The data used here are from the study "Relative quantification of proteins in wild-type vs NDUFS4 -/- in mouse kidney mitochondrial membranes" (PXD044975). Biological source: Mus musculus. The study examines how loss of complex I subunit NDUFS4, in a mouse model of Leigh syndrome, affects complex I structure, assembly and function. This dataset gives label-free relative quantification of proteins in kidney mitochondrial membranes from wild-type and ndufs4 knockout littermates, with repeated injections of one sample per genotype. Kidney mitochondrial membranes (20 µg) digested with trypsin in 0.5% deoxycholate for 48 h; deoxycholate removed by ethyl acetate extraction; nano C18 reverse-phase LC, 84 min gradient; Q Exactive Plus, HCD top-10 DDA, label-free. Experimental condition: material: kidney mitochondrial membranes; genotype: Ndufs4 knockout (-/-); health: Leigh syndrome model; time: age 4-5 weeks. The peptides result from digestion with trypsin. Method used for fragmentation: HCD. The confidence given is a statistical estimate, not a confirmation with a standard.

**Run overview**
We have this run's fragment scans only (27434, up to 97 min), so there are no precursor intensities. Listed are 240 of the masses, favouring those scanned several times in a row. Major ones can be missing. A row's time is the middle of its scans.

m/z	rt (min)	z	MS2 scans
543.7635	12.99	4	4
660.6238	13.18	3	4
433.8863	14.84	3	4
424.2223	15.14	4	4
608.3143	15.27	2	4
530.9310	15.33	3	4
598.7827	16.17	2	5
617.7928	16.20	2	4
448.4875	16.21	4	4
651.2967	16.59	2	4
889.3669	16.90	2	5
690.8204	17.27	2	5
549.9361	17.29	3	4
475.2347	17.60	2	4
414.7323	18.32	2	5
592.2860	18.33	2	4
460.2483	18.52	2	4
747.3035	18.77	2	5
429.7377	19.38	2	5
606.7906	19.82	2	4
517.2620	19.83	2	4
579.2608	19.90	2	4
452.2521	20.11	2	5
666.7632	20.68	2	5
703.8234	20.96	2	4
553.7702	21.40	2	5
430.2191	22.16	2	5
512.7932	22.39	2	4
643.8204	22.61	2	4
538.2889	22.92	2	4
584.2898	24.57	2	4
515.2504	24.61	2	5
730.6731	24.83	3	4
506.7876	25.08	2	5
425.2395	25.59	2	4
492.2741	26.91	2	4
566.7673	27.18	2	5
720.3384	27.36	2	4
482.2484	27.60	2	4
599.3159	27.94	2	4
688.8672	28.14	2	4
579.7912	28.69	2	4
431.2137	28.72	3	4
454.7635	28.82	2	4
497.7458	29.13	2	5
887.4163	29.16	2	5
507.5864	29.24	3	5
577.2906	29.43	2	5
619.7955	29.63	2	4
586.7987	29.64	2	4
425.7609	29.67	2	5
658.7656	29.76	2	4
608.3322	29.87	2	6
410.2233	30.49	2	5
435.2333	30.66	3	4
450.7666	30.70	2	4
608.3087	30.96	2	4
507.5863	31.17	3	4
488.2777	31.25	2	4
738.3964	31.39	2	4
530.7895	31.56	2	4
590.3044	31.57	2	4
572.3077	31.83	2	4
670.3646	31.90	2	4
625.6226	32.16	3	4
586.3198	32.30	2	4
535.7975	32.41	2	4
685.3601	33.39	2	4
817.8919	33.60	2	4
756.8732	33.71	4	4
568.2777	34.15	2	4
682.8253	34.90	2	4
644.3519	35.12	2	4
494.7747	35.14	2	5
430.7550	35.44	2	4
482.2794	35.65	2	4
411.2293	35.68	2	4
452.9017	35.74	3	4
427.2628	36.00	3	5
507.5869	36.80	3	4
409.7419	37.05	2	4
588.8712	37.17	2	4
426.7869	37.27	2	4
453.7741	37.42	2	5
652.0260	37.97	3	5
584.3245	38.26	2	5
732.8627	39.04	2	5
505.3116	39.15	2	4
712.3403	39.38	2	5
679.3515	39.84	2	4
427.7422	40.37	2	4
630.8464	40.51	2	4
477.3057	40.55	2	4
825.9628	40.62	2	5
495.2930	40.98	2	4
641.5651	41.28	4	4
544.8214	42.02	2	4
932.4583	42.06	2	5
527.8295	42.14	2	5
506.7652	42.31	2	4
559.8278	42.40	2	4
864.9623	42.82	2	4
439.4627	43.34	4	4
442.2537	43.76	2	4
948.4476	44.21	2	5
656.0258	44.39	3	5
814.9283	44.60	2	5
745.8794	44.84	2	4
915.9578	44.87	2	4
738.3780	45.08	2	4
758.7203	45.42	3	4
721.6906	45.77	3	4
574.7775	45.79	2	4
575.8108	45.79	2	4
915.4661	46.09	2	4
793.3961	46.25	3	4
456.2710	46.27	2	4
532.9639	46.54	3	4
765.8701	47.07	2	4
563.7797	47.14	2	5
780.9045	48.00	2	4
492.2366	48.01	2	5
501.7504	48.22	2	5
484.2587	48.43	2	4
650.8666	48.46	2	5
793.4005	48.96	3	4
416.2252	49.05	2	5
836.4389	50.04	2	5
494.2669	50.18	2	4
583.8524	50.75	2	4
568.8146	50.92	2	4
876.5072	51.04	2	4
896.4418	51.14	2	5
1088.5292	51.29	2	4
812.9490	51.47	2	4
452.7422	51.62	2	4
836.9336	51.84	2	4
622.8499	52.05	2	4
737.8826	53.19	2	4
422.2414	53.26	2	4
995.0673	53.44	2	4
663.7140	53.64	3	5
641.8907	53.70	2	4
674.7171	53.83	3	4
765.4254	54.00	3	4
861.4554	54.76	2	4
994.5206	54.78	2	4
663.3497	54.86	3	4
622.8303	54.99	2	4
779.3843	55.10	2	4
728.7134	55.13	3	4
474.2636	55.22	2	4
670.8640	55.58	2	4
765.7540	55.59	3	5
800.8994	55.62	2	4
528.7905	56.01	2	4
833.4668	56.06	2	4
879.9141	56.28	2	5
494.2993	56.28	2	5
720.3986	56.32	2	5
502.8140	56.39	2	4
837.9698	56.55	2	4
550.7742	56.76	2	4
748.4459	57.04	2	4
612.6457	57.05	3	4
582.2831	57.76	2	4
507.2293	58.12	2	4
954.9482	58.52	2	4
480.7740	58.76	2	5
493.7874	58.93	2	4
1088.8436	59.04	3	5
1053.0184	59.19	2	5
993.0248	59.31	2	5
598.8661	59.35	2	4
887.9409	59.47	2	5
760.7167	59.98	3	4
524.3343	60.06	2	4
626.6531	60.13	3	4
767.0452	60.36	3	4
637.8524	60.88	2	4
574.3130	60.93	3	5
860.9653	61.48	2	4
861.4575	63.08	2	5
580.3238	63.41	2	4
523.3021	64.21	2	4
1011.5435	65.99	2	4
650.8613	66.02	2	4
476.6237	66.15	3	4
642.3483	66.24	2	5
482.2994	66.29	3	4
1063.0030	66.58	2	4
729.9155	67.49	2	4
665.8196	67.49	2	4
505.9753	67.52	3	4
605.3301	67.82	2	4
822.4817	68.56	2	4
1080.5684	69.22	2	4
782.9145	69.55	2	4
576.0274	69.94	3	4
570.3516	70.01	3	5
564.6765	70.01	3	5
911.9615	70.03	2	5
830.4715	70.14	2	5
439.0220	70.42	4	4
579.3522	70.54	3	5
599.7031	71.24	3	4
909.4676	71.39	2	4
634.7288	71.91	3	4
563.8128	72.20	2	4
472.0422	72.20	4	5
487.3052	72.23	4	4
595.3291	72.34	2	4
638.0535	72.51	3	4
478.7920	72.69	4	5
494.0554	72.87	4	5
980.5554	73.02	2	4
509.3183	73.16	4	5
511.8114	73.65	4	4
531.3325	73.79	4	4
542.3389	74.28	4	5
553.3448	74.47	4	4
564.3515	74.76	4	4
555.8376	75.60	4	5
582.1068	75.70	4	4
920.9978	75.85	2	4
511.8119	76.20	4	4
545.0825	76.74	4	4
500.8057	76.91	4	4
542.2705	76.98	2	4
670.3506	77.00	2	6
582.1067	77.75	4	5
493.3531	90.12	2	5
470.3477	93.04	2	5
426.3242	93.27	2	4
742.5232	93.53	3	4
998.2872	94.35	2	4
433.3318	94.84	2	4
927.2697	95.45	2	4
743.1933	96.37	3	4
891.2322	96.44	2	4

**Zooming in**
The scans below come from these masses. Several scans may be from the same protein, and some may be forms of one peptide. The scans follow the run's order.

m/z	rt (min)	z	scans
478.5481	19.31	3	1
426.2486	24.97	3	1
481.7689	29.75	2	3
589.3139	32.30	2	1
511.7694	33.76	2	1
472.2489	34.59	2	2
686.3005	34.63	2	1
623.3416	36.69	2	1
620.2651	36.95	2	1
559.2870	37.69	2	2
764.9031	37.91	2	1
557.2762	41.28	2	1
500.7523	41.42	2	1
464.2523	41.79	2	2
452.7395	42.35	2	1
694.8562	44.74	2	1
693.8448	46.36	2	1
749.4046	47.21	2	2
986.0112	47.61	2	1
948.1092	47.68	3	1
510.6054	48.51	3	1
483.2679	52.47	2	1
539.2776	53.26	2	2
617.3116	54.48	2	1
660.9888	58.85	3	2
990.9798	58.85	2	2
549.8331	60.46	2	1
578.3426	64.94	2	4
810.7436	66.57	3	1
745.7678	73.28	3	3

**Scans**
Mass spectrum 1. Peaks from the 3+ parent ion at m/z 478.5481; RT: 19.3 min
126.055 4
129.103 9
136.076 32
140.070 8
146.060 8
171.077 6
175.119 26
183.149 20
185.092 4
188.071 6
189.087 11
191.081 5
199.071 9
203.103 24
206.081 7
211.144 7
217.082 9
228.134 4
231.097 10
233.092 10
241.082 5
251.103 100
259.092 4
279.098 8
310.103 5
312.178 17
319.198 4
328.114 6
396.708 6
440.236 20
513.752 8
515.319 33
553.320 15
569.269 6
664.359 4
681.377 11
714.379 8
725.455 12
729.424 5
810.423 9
Annotated peaks:
ion	m/z
immonium Y	136.076
y1	175.119
ES-CO internal	189.087
ES-H2O internal	199.071
ES internal	217.082
EE-CO internal	231.097
EE-H2O internal	241.082
a2	251.103
EE internal	259.092
b2	279.098
y2	312.178
y6-H2O++	396.708
y3	440.236
y8++	513.752
y4	553.320
y9-H2O++	569.269
y5-NH3	664.359
y5	681.377
y6	810.423
Top candidate: DYESEEQLQHR 0.99
Source protein: Ubiquinone biosynthesis protein COQ9, mitochondrial (Coq9, Q8K1Z0)

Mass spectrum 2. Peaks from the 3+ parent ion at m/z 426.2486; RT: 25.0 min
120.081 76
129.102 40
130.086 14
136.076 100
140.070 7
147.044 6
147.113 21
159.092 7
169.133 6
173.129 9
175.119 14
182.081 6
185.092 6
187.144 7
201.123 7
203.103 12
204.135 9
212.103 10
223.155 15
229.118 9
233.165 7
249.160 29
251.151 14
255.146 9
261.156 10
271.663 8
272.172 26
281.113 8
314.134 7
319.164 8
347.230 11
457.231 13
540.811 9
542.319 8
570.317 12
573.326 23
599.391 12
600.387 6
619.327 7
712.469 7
Annotated peaks:
ion	m/z
a2	169.133
y1	175.119
y2-NH3	255.146
y2	272.172
y9++	540.811
Top candidate: VPPNINIKEPR 0.45 / none of these 0.55
Source protein: Sideroflexin-1 (Sfxn1, Q99JR1), if the peptide is right

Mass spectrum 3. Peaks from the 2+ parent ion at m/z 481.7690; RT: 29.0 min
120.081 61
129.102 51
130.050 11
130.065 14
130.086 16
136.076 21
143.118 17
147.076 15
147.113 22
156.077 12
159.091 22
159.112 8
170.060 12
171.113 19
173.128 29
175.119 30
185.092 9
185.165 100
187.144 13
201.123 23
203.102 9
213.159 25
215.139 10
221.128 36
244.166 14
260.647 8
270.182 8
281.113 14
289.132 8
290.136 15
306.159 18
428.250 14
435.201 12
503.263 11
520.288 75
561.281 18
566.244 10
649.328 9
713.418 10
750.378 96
Annotated peaks:
ion	m/z
immonium F	120.081
y1	175.119
a2	185.165
IT-CO internal	187.144
b2	213.159
IT internal	215.139
y4++	260.647
y4-NH3	503.263
y4	520.288
y5	649.328
y6	750.378
Top candidate: VITEPFTR 0.99
Source protein: Sodium-dependent phosphate transport protein 2A (Slc34a1, Q60825)

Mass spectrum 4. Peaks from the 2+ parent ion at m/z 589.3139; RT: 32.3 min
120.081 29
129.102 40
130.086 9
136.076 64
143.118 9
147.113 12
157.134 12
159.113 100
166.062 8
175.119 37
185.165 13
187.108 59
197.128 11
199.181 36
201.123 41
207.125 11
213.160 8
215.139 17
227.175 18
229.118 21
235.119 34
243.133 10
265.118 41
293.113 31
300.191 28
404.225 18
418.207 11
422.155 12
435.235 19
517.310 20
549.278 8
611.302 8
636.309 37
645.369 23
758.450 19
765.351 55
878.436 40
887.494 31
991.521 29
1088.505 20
Annotated peaks:
ion	m/z
immonium Y	136.076
a2	159.113
y1	175.119
VL-CO internal	185.165
b2	187.108
LL-CO internal	199.181
VL internal	213.160
LE-CO internal	215.139
LL internal	227.175
LE internal	243.133
b3	300.191
y3-NH3	418.207
y3	435.235
y4	549.278
y5	636.309
y6	765.351
y7	878.436
y8	991.521
Top candidate: SVLLESNPYR 0.99
Source protein: Clathrin heavy chain 1 (Cltc, Q68FD5)

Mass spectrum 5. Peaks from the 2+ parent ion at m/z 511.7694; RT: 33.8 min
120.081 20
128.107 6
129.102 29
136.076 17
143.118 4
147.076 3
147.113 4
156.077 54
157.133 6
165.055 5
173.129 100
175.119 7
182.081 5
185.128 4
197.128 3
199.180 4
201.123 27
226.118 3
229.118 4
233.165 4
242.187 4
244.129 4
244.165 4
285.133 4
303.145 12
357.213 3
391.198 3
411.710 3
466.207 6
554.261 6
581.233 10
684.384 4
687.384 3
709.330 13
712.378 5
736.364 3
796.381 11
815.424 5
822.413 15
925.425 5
Annotated peaks:
ion	m/z
immonium F	120.081
immonium Y	136.076
y1	156.077
a2	173.129
b2	201.123
IK internal	242.187
KD internal	244.129
y2-H2O	285.133
y2	303.145
IKD internal	357.213
y6++	411.710
y3	466.207
KDYF internal	554.261
y4	581.233
y5	709.330
y6	822.413
Top candidate: SIIKDYFH 0.99
Source protein: Glycine amidinotransferase, mitochondrial (Gatm, Q9D964)

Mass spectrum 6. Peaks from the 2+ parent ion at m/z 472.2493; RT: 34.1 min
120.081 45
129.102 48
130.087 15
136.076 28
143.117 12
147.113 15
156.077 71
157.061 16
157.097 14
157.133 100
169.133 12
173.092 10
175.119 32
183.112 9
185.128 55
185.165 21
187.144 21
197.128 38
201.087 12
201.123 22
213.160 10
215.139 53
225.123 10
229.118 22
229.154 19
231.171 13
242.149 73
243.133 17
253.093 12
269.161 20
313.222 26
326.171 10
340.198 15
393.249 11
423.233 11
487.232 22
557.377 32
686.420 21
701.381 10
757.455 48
Annotated peaks:
ion	m/z
y1	156.077
a2	215.139
b2-H2O	225.123
b2	243.133
y2	269.161
b3-H2O	326.171
y3	340.198
y4-CH4SO	423.233
y4	487.232
Top candidate: ELTLM[+15.9949]ALH 0.99
Source protein: NADH-ubiquinone oxidoreductase chain 4 (Mtnd4, P03911)

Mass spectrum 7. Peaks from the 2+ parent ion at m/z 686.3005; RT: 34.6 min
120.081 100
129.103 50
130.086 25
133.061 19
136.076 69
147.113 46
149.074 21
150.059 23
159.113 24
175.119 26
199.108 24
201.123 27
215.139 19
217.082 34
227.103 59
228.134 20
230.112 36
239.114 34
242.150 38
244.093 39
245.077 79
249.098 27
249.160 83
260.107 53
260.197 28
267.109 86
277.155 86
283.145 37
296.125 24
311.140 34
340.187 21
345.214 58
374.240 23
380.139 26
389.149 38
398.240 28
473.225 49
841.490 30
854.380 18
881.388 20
Annotated peaks:
ion	m/z
immonium F	120.081
y1-H2O	129.103
y1-NH3	130.086
immonium Y	136.076
y1	147.113
a2	217.082
b2	245.077
y3	345.214
y7	881.388
Top candidate: DEFVEDYEPTK 0.70 / none of these 0.30
Source protein: Ras-related protein Ral-A (Rala, P63321) (or a close relative), if the peptide is right

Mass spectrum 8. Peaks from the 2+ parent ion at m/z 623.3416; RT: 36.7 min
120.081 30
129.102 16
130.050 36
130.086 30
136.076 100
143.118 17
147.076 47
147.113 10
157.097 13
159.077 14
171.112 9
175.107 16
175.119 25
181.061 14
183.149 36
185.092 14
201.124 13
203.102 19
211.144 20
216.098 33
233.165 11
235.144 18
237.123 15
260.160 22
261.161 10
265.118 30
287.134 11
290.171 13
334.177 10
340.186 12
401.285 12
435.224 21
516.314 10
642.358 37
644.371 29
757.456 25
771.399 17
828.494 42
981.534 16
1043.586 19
Annotated peaks:
ion	m/z
a2	175.107
y1	175.119
b2-H2O	185.092
b2	203.102
SQA internal	287.134
y3	401.285
y4	516.314
y5	644.371
y6	757.456
y7	828.494
y9	1043.586
Top candidate: TTSQAIQDIIR 0.99
Source protein: Isocitrate dehydrogenase [NAD] subunit gamma 1, mitochondrial (Idh3g, P70404)

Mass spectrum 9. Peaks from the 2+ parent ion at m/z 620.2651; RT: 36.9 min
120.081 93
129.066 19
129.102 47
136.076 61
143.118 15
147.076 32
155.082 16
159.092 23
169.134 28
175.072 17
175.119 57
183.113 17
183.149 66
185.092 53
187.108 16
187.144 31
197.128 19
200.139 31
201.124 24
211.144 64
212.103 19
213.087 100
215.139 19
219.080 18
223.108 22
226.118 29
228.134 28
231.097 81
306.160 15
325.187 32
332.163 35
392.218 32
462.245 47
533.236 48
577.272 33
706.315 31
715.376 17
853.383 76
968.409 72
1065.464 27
Annotated peaks:
ion	m/z
immonium F	120.081
a2	147.076
immonium W	159.092
b2	175.072
y1	175.119
y3	462.245
y8++	533.236
y4	577.272
y5	706.315
y6	853.383
y7	968.409
y8	1065.464
Top candidate: SSPDFEDTWR 0.99
Source protein: Ubiquinone biosynthesis protein COQ9, mitochondrial (Coq9, Q8K1Z0)

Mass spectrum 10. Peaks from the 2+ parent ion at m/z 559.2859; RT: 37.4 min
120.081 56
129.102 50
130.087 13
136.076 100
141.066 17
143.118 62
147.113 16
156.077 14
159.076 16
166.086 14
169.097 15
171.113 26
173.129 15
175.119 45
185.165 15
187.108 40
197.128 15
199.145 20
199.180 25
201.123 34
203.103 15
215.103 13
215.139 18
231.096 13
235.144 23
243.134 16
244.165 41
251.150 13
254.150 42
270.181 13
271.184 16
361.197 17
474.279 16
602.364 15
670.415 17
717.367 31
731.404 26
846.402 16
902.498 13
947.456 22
Annotated peaks:
ion	m/z
a2	143.118
b2	171.113
y1	175.119
a3	244.165
b3-H2O	254.150
y2	361.197
y3	474.279
y5	717.367
y6	846.402
y7	947.456
Top candidate: GLTENELWR 0.99
Source protein: Sideroflexin-1 (Sfxn1, Q99JR1)

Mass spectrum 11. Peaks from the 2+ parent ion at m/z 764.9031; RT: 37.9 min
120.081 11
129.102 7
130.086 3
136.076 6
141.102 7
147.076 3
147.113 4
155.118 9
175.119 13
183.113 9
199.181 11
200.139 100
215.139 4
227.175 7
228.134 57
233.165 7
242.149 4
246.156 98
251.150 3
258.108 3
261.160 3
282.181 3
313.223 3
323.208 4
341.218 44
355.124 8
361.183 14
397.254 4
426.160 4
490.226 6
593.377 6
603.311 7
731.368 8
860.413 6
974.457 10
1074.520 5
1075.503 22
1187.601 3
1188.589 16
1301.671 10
Annotated peaks:
ion	m/z
y1	175.119
IL-CO internal	199.181
a2	200.139
LT internal	215.139
IL internal	227.175
b2	228.134
QL internal	242.149
y2	246.156
EQ internal	258.108
a3	313.223
b3-H2O	323.208
b3	341.218
y3	361.183
y4	490.226
y5	603.311
y6	731.368
y7	860.413
y8	974.457
y9	1075.503
y10	1188.589
y11	1301.671
Top candidate: NILLTNEQLEN[+0.9840]AR 0.99
Source protein: Sideroflexin-1 (Sfxn1, Q99JR1)

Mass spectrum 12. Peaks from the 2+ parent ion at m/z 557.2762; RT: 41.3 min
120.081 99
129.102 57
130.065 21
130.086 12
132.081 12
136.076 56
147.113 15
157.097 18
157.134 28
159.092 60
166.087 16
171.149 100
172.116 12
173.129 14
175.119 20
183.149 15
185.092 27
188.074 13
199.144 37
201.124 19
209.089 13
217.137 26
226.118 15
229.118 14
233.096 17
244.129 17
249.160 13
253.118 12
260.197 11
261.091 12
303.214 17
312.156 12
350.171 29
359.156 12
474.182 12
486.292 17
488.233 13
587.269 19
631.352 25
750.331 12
Annotated peaks: nothing assigned
Top candidate: not identified

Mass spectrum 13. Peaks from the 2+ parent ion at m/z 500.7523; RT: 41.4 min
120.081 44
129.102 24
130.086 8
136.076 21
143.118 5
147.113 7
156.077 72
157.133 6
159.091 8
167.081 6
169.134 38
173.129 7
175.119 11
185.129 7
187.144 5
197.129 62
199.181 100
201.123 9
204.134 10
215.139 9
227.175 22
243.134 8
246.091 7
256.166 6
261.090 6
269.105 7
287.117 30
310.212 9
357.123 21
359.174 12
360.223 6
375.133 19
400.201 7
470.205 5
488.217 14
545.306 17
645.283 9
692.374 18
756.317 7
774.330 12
Annotated peaks:
ion	m/z
y1	156.077
a2	199.181
b2	227.175
y2-H2O	269.105
y2	287.117
EMN-H2O internal	357.123
MNL internal	359.174
EMN internal	375.133
y3	400.201
LEMN internal	488.217
y5	645.283
y6-H2O	756.317
y6	774.330
Top candidate: LLEMNLMH 0.99
Source protein: Clathrin heavy chain 1 (Cltc, Q68FD5)

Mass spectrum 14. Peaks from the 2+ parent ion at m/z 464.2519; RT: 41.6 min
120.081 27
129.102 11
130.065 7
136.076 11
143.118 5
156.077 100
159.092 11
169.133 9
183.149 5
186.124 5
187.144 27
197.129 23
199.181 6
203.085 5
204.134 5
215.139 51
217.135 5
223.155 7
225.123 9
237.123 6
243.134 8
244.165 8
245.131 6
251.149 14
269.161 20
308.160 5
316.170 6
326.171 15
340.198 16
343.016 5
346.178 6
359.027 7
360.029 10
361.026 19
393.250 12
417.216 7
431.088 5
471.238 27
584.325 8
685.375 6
Against scan 6, this peptide measures about 15.99 Da lighter. The peaks in common include that scan's b2, y1, y2 and y3. Moved by the same mass: scan 6's y4 to 471.238.
Annotated peaks:
ion	m/z
y1	156.077
MA internal	203.085
a2	215.139
LM-CO internal	217.135
b2-H2O	225.123
b2	243.134
LM internal	245.131
y2-H2O	251.149
y2	269.161
LMA internal	316.170
b3-H2O	326.171
y3	340.198
TLM internal	346.178
TLMA internal	417.216
y4	471.238
y5	584.325
y6	685.375
Top candidate: ELTLMALH 0.99
Source protein: NADH-ubiquinone oxidoreductase chain 4 (Mtnd4, P03911)

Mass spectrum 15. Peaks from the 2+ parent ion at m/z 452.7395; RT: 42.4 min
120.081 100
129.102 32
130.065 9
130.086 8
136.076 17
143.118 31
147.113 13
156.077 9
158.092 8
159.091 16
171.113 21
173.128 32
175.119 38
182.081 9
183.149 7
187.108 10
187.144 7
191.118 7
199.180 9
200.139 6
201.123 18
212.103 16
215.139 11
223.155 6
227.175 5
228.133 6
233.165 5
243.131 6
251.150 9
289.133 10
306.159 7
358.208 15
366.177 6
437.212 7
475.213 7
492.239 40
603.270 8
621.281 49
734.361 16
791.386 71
Annotated peaks:
ion	m/z
a2	143.118
y1-NH3	158.092
immonium W	159.091
b2	171.113
y1	175.119
IE-CO internal	215.139
IE internal	243.131
y2-NH3	289.133
y2	306.159
y3-NH3	475.213
y3	492.239
y4-H2O	603.270
y4	621.281
y5	734.361
y6	791.386
Top candidate: LGIEWMR 0.99
Source protein: Glycine amidinotransferase, mitochondrial (Gatm, Q9D964)

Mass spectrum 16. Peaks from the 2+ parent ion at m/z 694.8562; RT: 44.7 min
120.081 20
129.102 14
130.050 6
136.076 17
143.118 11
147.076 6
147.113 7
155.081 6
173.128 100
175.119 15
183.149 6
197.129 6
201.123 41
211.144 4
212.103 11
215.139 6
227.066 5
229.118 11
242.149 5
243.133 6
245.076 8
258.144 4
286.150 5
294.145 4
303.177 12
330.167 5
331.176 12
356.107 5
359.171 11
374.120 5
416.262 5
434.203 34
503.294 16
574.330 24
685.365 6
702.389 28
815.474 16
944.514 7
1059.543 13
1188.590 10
Annotated peaks:
ion	m/z
a2	173.128
y1	175.119
b2	201.123
LE-CO internal	215.139
ED-H2O internal	227.066
LQ internal	242.149
LE internal	243.133
ED internal	245.076
y2-NH3	286.150
y2	303.177
b3	330.167
EDE-H2O internal	356.107
EDE internal	374.120
y3	416.262
y4	503.294
y5	574.330
y6-NH3	685.365
y6	702.389
y7	815.474
y8	944.514
y9	1059.543
y10	1188.590
Top candidate: SLEDELQASIQR 0.99
Source protein: Sideroflexin-1 (Sfxn1, Q99JR1)

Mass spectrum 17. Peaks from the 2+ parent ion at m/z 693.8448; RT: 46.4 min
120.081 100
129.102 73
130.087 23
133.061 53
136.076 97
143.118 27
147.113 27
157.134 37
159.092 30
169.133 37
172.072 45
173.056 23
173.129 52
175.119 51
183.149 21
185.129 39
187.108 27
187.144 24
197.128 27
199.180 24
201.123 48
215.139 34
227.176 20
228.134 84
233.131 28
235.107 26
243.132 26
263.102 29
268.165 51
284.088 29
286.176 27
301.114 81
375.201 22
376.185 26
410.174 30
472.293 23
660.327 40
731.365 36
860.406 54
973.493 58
Annotated peaks:
ion	m/z
immonium W	159.092
b2	172.072
y1	175.119
b3-NH3	284.088
b3	301.114
y5	660.327
y6	731.365
y7	860.406
y8	973.493
Top candidate: GNEIIEAPMAWR 0.99
Source protein: Glycine amidinotransferase, mitochondrial (Gatm, Q9D964)

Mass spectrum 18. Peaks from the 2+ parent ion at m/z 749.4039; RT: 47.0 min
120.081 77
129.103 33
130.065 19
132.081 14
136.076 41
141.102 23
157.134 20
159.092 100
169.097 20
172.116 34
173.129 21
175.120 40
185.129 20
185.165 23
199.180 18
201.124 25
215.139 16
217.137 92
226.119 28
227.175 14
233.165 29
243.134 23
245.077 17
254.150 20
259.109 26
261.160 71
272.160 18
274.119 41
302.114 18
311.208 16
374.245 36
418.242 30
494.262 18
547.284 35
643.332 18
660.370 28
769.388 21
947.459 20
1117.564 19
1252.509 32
Annotated peaks:
ion	m/z
immonium W	159.092
y1	175.120
a2	185.165
y11++	643.332
y7	947.459
y9	1117.564
Top candidate: IVPAGLTENELWR 0.60 / none of these 0.40
Source protein: Sideroflexin-1 (Sfxn1, Q99JR1), if the peptide is right

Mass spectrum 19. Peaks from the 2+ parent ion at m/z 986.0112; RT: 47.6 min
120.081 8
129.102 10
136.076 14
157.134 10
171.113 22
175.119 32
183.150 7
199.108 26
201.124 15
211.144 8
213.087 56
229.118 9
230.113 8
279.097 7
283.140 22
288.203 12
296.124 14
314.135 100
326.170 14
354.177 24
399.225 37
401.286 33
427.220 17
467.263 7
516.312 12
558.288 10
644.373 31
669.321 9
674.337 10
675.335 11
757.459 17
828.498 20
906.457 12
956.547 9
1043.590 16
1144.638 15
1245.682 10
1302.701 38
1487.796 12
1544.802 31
Against scan 8, this peptide measures about 725.34 Da heavier. Shared peaks include that scan's y1, y3, y4, y5, y6, y7 and y9.
Annotated peaks:
ion	m/z
a2	171.113
y1	175.119
b2	199.108
DI-CO internal	201.124
PD internal	213.087
DI internal	229.118
y2	288.203
b3-H2O	296.124
b3	314.135
PDI internal	326.170
a4	399.225
y3	401.286
b4	427.220
y4	516.312
y5	644.373
b7	669.321
y6	757.459
y7	828.498
y8	956.547
y9	1043.590
y10	1144.638
y11	1245.682
y12	1302.701
y14	1487.796
y15	1544.802
Top candidate: TPDIGGQGTTSQAIQDIIR 0.99
Source protein: Isocitrate dehydrogenase [NAD] subunit gamma 1, mitochondrial (Idh3g, P70404)

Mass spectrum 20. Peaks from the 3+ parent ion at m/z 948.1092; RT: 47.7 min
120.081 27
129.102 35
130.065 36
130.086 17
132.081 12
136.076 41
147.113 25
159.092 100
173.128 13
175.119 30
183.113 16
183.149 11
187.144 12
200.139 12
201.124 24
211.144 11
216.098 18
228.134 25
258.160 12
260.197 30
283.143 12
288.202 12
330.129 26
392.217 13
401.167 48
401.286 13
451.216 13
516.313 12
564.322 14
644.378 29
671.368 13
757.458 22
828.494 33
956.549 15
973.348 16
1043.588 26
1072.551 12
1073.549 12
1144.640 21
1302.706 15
Relative to scan 19, this peptide measures about 871.30 Da heavier. Recurring here: that scan's y4, y5, y6, y7, y8, y9, y10 and y12.
Annotated peaks:
ion	m/z
y1	175.119
IGG internal	228.134
y2	288.202
y3	401.286
y4	516.313
y5	644.378
y6	757.458
y7	828.494
y8	956.549
b8	973.348
y9	1043.588
y10	1144.640
y12	1302.706
Top candidate: MDNENMHTPDIGGQGTTSQAIQDIIR 0.90
Source protein: Isocitrate dehydrogenase [NAD] subunit gamma 1, mitochondrial (Idh3g, P70404)

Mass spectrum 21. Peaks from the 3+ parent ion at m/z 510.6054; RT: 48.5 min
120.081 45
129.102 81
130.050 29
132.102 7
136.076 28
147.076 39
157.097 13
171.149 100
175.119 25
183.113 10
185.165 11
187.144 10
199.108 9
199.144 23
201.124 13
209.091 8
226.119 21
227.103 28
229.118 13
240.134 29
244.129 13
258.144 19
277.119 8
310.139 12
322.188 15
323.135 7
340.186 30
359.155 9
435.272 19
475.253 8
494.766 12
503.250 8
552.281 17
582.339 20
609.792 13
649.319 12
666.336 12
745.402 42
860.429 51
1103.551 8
Annotated peaks:
ion	m/z
immonium F	120.081
immonium Y	136.076
a2	171.149
y1	175.119
b2	199.144
LD-CO internal	201.124
LD internal	229.118
DK internal	244.129
y2	322.188
DDK internal	359.155
y3	435.272
y7++	494.766
y8++	552.281
y4	582.339
y9++	609.792
y10++	666.336
y5	745.402
y6	860.429
y8	1103.551
Top candidate: VVLDDKDYFLFR 0.99
Source protein: 10 kDa heat shock protein, mitochondrial (Hspe1, Q64433)

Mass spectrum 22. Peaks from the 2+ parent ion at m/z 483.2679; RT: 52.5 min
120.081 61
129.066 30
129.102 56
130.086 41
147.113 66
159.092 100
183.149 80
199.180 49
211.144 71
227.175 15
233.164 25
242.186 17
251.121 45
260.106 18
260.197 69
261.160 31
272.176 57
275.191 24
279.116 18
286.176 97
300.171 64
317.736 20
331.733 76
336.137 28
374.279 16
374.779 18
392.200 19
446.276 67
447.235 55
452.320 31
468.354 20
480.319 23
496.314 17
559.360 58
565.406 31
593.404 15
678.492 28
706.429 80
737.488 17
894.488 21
Annotated peaks:
ion	m/z
immonium F	120.081
b2	129.066
y1-H2O	129.102
y1-NH3	130.086
y1	147.113
immonium W	159.092
y2-H2O	242.186
b3	260.106
y2	260.197
GMF internal	336.137
MFL internal	392.200
y3	446.276
y4	559.360
y5	706.429
y7	894.488
Top candidate: AGMFLWIK 0.99
Source protein: Kynurenine/alpha-aminoadipate aminotransferase, mitochondrial (Aadat, Q9WVM8)

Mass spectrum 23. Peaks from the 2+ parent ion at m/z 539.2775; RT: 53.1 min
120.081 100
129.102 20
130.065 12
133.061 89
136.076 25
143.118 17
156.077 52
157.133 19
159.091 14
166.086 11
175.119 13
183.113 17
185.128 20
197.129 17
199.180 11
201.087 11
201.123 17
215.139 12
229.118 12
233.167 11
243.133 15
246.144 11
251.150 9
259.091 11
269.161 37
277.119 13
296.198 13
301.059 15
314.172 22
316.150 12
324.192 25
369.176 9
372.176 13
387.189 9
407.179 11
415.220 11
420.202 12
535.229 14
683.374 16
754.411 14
Annotated peaks:
ion	m/z
immonium F	120.081
y1	133.061
a2	157.133
b2	185.128
y2-NH3	229.118
y2	246.144
b3	314.172
ELE internal	372.176
Top candidate: LAELEEFIN 0.95
Source protein: Clathrin heavy chain 1 (Cltc, Q68FD5)

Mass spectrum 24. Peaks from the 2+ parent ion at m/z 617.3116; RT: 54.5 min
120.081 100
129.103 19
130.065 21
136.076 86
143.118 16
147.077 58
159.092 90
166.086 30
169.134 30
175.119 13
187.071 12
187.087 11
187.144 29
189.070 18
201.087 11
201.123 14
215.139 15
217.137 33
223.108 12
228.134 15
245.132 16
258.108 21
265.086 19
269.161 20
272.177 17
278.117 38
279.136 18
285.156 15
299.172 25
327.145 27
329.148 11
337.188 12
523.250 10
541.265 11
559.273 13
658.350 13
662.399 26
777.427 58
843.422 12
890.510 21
Annotated peaks:
ion	m/z
y2	147.077
y3	278.117
b6-H2O	541.265
b6	559.273
b9	843.422
Top candidate: STGEALVQGLMGA 0.90
Source protein: Ubiquinone biosynthesis protein COQ9, mitochondrial (Coq9, Q8K1Z0)

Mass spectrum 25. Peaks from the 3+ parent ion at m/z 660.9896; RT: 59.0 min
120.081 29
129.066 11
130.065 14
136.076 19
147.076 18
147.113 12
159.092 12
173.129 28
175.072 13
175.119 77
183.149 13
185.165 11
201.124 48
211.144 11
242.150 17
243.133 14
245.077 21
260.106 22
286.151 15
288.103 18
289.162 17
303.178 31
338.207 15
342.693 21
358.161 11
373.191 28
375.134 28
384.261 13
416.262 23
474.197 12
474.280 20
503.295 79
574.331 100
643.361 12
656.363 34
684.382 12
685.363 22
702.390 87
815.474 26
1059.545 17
Against scan 16, the neutral mass is about 592.25 Da heavier. Recurring here: that scan's y1, y2, y3, y4, y5, y6, y7 and y9.
Annotated peaks:
ion	m/z
a2	147.076
VT-CO internal	173.129
b2	175.072
y1	175.119
VT internal	201.124
LQ internal	242.150
LE internal	243.133
ED internal	245.077
y2-NH3	286.151
b3-H2O	288.103
y2	303.178
y6-H2O++	342.693
LED internal	358.161
b4-H2O	375.134
y3	416.262
b5-H2O	474.197
y4	503.295
y5	574.331
y6-H2O	684.382
y6-NH3	685.363
y6	702.390
y7	815.474
y9	1059.545
Top candidate: SSMSVTSLEDELQASIQR 0.99
Source protein: Sideroflexin-1 (Sfxn1, Q99JR1)

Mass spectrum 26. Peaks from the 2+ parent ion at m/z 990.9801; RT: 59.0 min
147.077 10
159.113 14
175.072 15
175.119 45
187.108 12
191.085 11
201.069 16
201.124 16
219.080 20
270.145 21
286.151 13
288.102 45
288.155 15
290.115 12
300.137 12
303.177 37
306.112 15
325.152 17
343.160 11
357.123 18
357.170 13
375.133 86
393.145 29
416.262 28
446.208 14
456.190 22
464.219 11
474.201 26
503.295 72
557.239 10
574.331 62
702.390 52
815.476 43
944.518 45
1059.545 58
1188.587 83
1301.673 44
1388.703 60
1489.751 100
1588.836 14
Same neutral mass as scan 25, at another charge and at about the same time. Shared peaks include that scan's y1, y2, y3, y4, y5, y6, y7 and y9.
Annotated peaks:
ion	m/z
a2	147.077
SV-CO internal	159.113
b2	175.072
y1	175.119
SV internal	187.108
SM-CO internal	191.085
SM-H2O internal	201.069
VT internal	201.124
SM internal	219.080
SVT-H2O internal	270.145
y2-NH3	286.151
b3-H2O	288.102
SVT internal	288.155
y2	303.177
b3	306.112
b4-H2O	375.133
b4	393.145
y3	416.262
b5-H2O	474.201
y4	503.295
y5	574.331
y6	702.390
y7	815.476
y8	944.518
y9	1059.545
y10	1188.587
y11	1301.673
y12	1388.703
y13	1489.751
Top candidate: SSMSVTSLEDELQASIQR 0.99
Source protein: Sideroflexin-1 (Sfxn1, Q99JR1)

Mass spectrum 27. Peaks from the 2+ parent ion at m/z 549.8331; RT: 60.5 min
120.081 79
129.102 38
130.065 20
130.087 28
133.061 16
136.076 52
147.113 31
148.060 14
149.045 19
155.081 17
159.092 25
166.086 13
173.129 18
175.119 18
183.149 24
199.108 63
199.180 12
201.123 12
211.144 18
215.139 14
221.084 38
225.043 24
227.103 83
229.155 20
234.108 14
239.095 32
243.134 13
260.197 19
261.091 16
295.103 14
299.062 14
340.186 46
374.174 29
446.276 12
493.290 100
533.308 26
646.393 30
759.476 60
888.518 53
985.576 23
Annotated peaks:
ion	m/z
y1-H2O	129.102
y1-NH3	130.087
y1	147.113
immonium W	159.092
LS-CO internal	173.129
a2	183.149
PE-CO internal	199.108
LS internal	201.123
b2	211.144
EL-CO internal	215.139
PE internal	227.103
EL internal	243.134
y2	260.197
b3	340.186
y3	446.276
y8++	493.290
y4	533.308
y5	646.393
y6	759.476
y7	888.518
y8	985.576
Top candidate: IPELLSWLK 0.99
Source protein: Kynurenine/alpha-aminoadipate aminotransferase, mitochondrial (Aadat, Q9WVM8)

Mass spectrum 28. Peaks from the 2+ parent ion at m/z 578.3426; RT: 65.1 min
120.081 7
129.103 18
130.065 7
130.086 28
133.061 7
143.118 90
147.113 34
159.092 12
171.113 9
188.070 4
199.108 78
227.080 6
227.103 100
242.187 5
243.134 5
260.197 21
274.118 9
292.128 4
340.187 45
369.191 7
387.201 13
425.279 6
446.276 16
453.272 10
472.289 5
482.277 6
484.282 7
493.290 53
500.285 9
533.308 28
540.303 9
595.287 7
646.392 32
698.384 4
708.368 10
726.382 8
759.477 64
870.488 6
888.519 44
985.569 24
Against scan 27, this peptide measures about 57.02 Da heavier. The peaks in common include that scan's y2, y3, y4, y5, y6, y7, y8 and y8++.
Annotated peaks:
ion	m/z
y1-H2O	129.103
y1-NH3	130.086
a2	143.118
y1	147.113
immonium W	159.092
b2	171.113
PE-CO internal	199.108
PE internal	227.103
y2-H2O	242.187
EL internal	243.134
y2	260.197
SW internal	274.118
IPE internal	340.187
LSW-H2O internal	369.191
LSW internal	387.201
y3	446.276
IPEL internal	453.272
y8-H2O++	484.282
y8++	493.290
LLSW internal	500.285
y4	533.308
PELLS internal	540.303
y5	646.392
PELLSW internal	726.382
y6	759.477
y7	888.519
y8	985.569
Top candidate: GIPELLSWLK 0.99
Source protein: Kynurenine/alpha-aminoadipate aminotransferase, mitochondrial (Aadat, Q9WVM8)

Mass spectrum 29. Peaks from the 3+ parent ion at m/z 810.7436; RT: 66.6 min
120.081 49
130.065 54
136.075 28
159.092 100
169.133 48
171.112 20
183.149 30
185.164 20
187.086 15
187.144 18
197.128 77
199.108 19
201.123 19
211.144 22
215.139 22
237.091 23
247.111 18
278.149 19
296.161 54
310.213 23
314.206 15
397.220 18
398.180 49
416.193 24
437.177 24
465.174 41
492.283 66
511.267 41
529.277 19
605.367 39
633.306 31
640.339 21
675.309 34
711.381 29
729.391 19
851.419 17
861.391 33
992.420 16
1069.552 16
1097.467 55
Annotated peaks:
ion	m/z
immonium W	159.092
y2	237.091
TPP-H2O internal	278.149
TPP internal	296.161
PVI internal	310.213
TIV internal	314.206
PLW internal	397.220
b4-H2O	398.180
b4	416.193
PDDH internal	465.174
PPTPV internal	492.283
b5-H2O	511.267
b5	529.277
PPTPVI internal	605.367
y5	633.306
PDDHPL internal	675.309
b7-H2O	711.381
b7	729.391
y15++	851.419
y9	1097.467
Top candidate: AGWTIVTPPTPVIPDDHPLWMS 0.90
Source protein: Glycine amidinotransferase, mitochondrial (Gatm, Q9D964)

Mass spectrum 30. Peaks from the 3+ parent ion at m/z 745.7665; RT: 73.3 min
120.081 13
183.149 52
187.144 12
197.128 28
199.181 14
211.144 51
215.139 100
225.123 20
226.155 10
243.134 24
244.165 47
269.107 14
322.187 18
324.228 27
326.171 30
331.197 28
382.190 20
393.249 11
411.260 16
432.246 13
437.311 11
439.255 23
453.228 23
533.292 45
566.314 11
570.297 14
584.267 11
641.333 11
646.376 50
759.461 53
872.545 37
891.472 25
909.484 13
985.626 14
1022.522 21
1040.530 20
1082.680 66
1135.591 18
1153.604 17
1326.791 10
Annotated peaks:
ion	m/z
IP-CO internal	183.149
IP internal	211.144
a2	215.139
b2-H2O	225.123
y2-H2O	226.155
b2	243.134
y2	244.165
HM internal	269.107
ALH internal	322.187
IPL internal	324.228
b3-H2O	326.171
y3	331.197
LHM internal	382.190
y4	432.246
IPLI internal	437.311
b4-H2O	439.255
MALH internal	453.228
y5	533.292
b5-H2O	570.297
b6-H2O	641.333
y6	646.376
y7	759.461
y8	872.545
b8-H2O	891.472
b8	909.484
y9	985.626
b9-H2O	1022.522
b9	1040.530
y10	1082.680
b10-H2O	1135.591
b10	1153.604
Top candidate: ELTLMALHMIPLILLTTSPK 0.99
Source protein: NADH-ubiquinone oxidoreductase chain 4 (Mtnd4, P03911)

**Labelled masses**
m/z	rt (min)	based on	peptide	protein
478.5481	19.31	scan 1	DYESEEQLQHR	Coq9
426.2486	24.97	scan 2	VPPNINIKEPR (only a guess)	Sfxn1, if the peptide is right
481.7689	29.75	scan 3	VITEPFTR	Slc34a1
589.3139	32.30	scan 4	SVLLESNPYR	Cltc
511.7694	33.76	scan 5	SIIKDYFH	Gatm
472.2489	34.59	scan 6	ELTLM[+15.9949]ALH	Mtnd4
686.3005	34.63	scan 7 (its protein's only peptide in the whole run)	DEFVEDYEPTK (uncertain)	Rala (or a close relative), if the peptide is right (rests on one peptide)
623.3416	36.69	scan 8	TTSQAIQDIIR	Idh3g
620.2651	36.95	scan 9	SSPDFEDTWR	Coq9
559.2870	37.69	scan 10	GLTENELWR	Sfxn1
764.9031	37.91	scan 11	NILLTNEQLEN[+0.9840]AR	Sfxn1
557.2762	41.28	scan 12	not assigned	-
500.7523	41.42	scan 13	LLEMNLMH	Cltc
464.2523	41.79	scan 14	ELTLMALH	Mtnd4
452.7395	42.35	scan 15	LGIEWMR	Gatm
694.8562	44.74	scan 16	SLEDELQASIQR	Sfxn1
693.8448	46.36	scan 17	GNEIIEAPMAWR	Gatm
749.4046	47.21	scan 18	IVPAGLTENELWR (uncertain)	Sfxn1, if the peptide is right
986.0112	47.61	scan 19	TPDIGGQGTTSQAIQDIIR	Idh3g
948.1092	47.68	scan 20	MDNENMHTPDIGGQGTTSQAIQDIIR	Idh3g
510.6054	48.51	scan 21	VVLDDKDYFLFR	Hspe1
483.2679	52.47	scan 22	AGMFLWIK	Aadat
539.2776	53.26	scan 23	LAELEEFIN	Cltc
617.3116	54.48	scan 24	STGEALVQGLMGA	Coq9
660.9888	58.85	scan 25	SSMSVTSLEDELQASIQR	Sfxn1
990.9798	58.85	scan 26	SSMSVTSLEDELQASIQR	Sfxn1
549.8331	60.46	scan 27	IPELLSWLK	Aadat
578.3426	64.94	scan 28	GIPELLSWLK	Aadat
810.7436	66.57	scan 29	AGWTIVTPPTPVIPDDHPLWMS	Gatm
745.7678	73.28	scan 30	ELTLMALHMIPLILLTTSPK	Mtnd4

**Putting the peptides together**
- Scans 1, 9 and 24: 3 peptides of Ubiquinone biosynthesis protein COQ9, mitochondrial (Coq9, Q8K1Z0). These scans cover residues 87-97, 257-266 and 287-299 of its 313 residues.
- Scans 4, 13 and 23: 3 peptides of Clathrin heavy chain 1 (Cltc, Q68FD5). These scans cover residues 584-591, 958-967 and 1183-1191 of its 1675 residues.
- Scans 5, 15, 17 and 29: 4 peptides of Glycine amidinotransferase, mitochondrial (Gatm, Q9D964). These scans cover residues 176-187, 198-205, 276-282 and 333-354 of its 423 residues.
- Scans 6, 14 and 30: 2 peptides of NADH-ubiquinone oxidoreductase chain 4 (Mtnd4, P03911). These scans cover residues 433-452 of its 459 residues.
- Scans 8, 19 and 20: 3 peptides of Isocitrate dehydrogenase [NAD] subunit gamma 1, mitochondrial (Idh3g, P70404). These scans cover residues 356-381 of its 393 residues.
- Scans 10, 11, 16, 25 and 26: 4 peptides of Sideroflexin-1 (Sfxn1, Q99JR1). These scans cover residues 36-48, 62-70 and 291-308 of its 322 residues. Scans 2 and 18 may belong here too.
- Scans 22, 27 and 28: 3 peptides of Kynurenine/alpha-aminoadipate aminotransferase, mitochondrial (Aadat, Q9WVM8). These scans cover residues 79-88 and 352-359 of its 425 residues.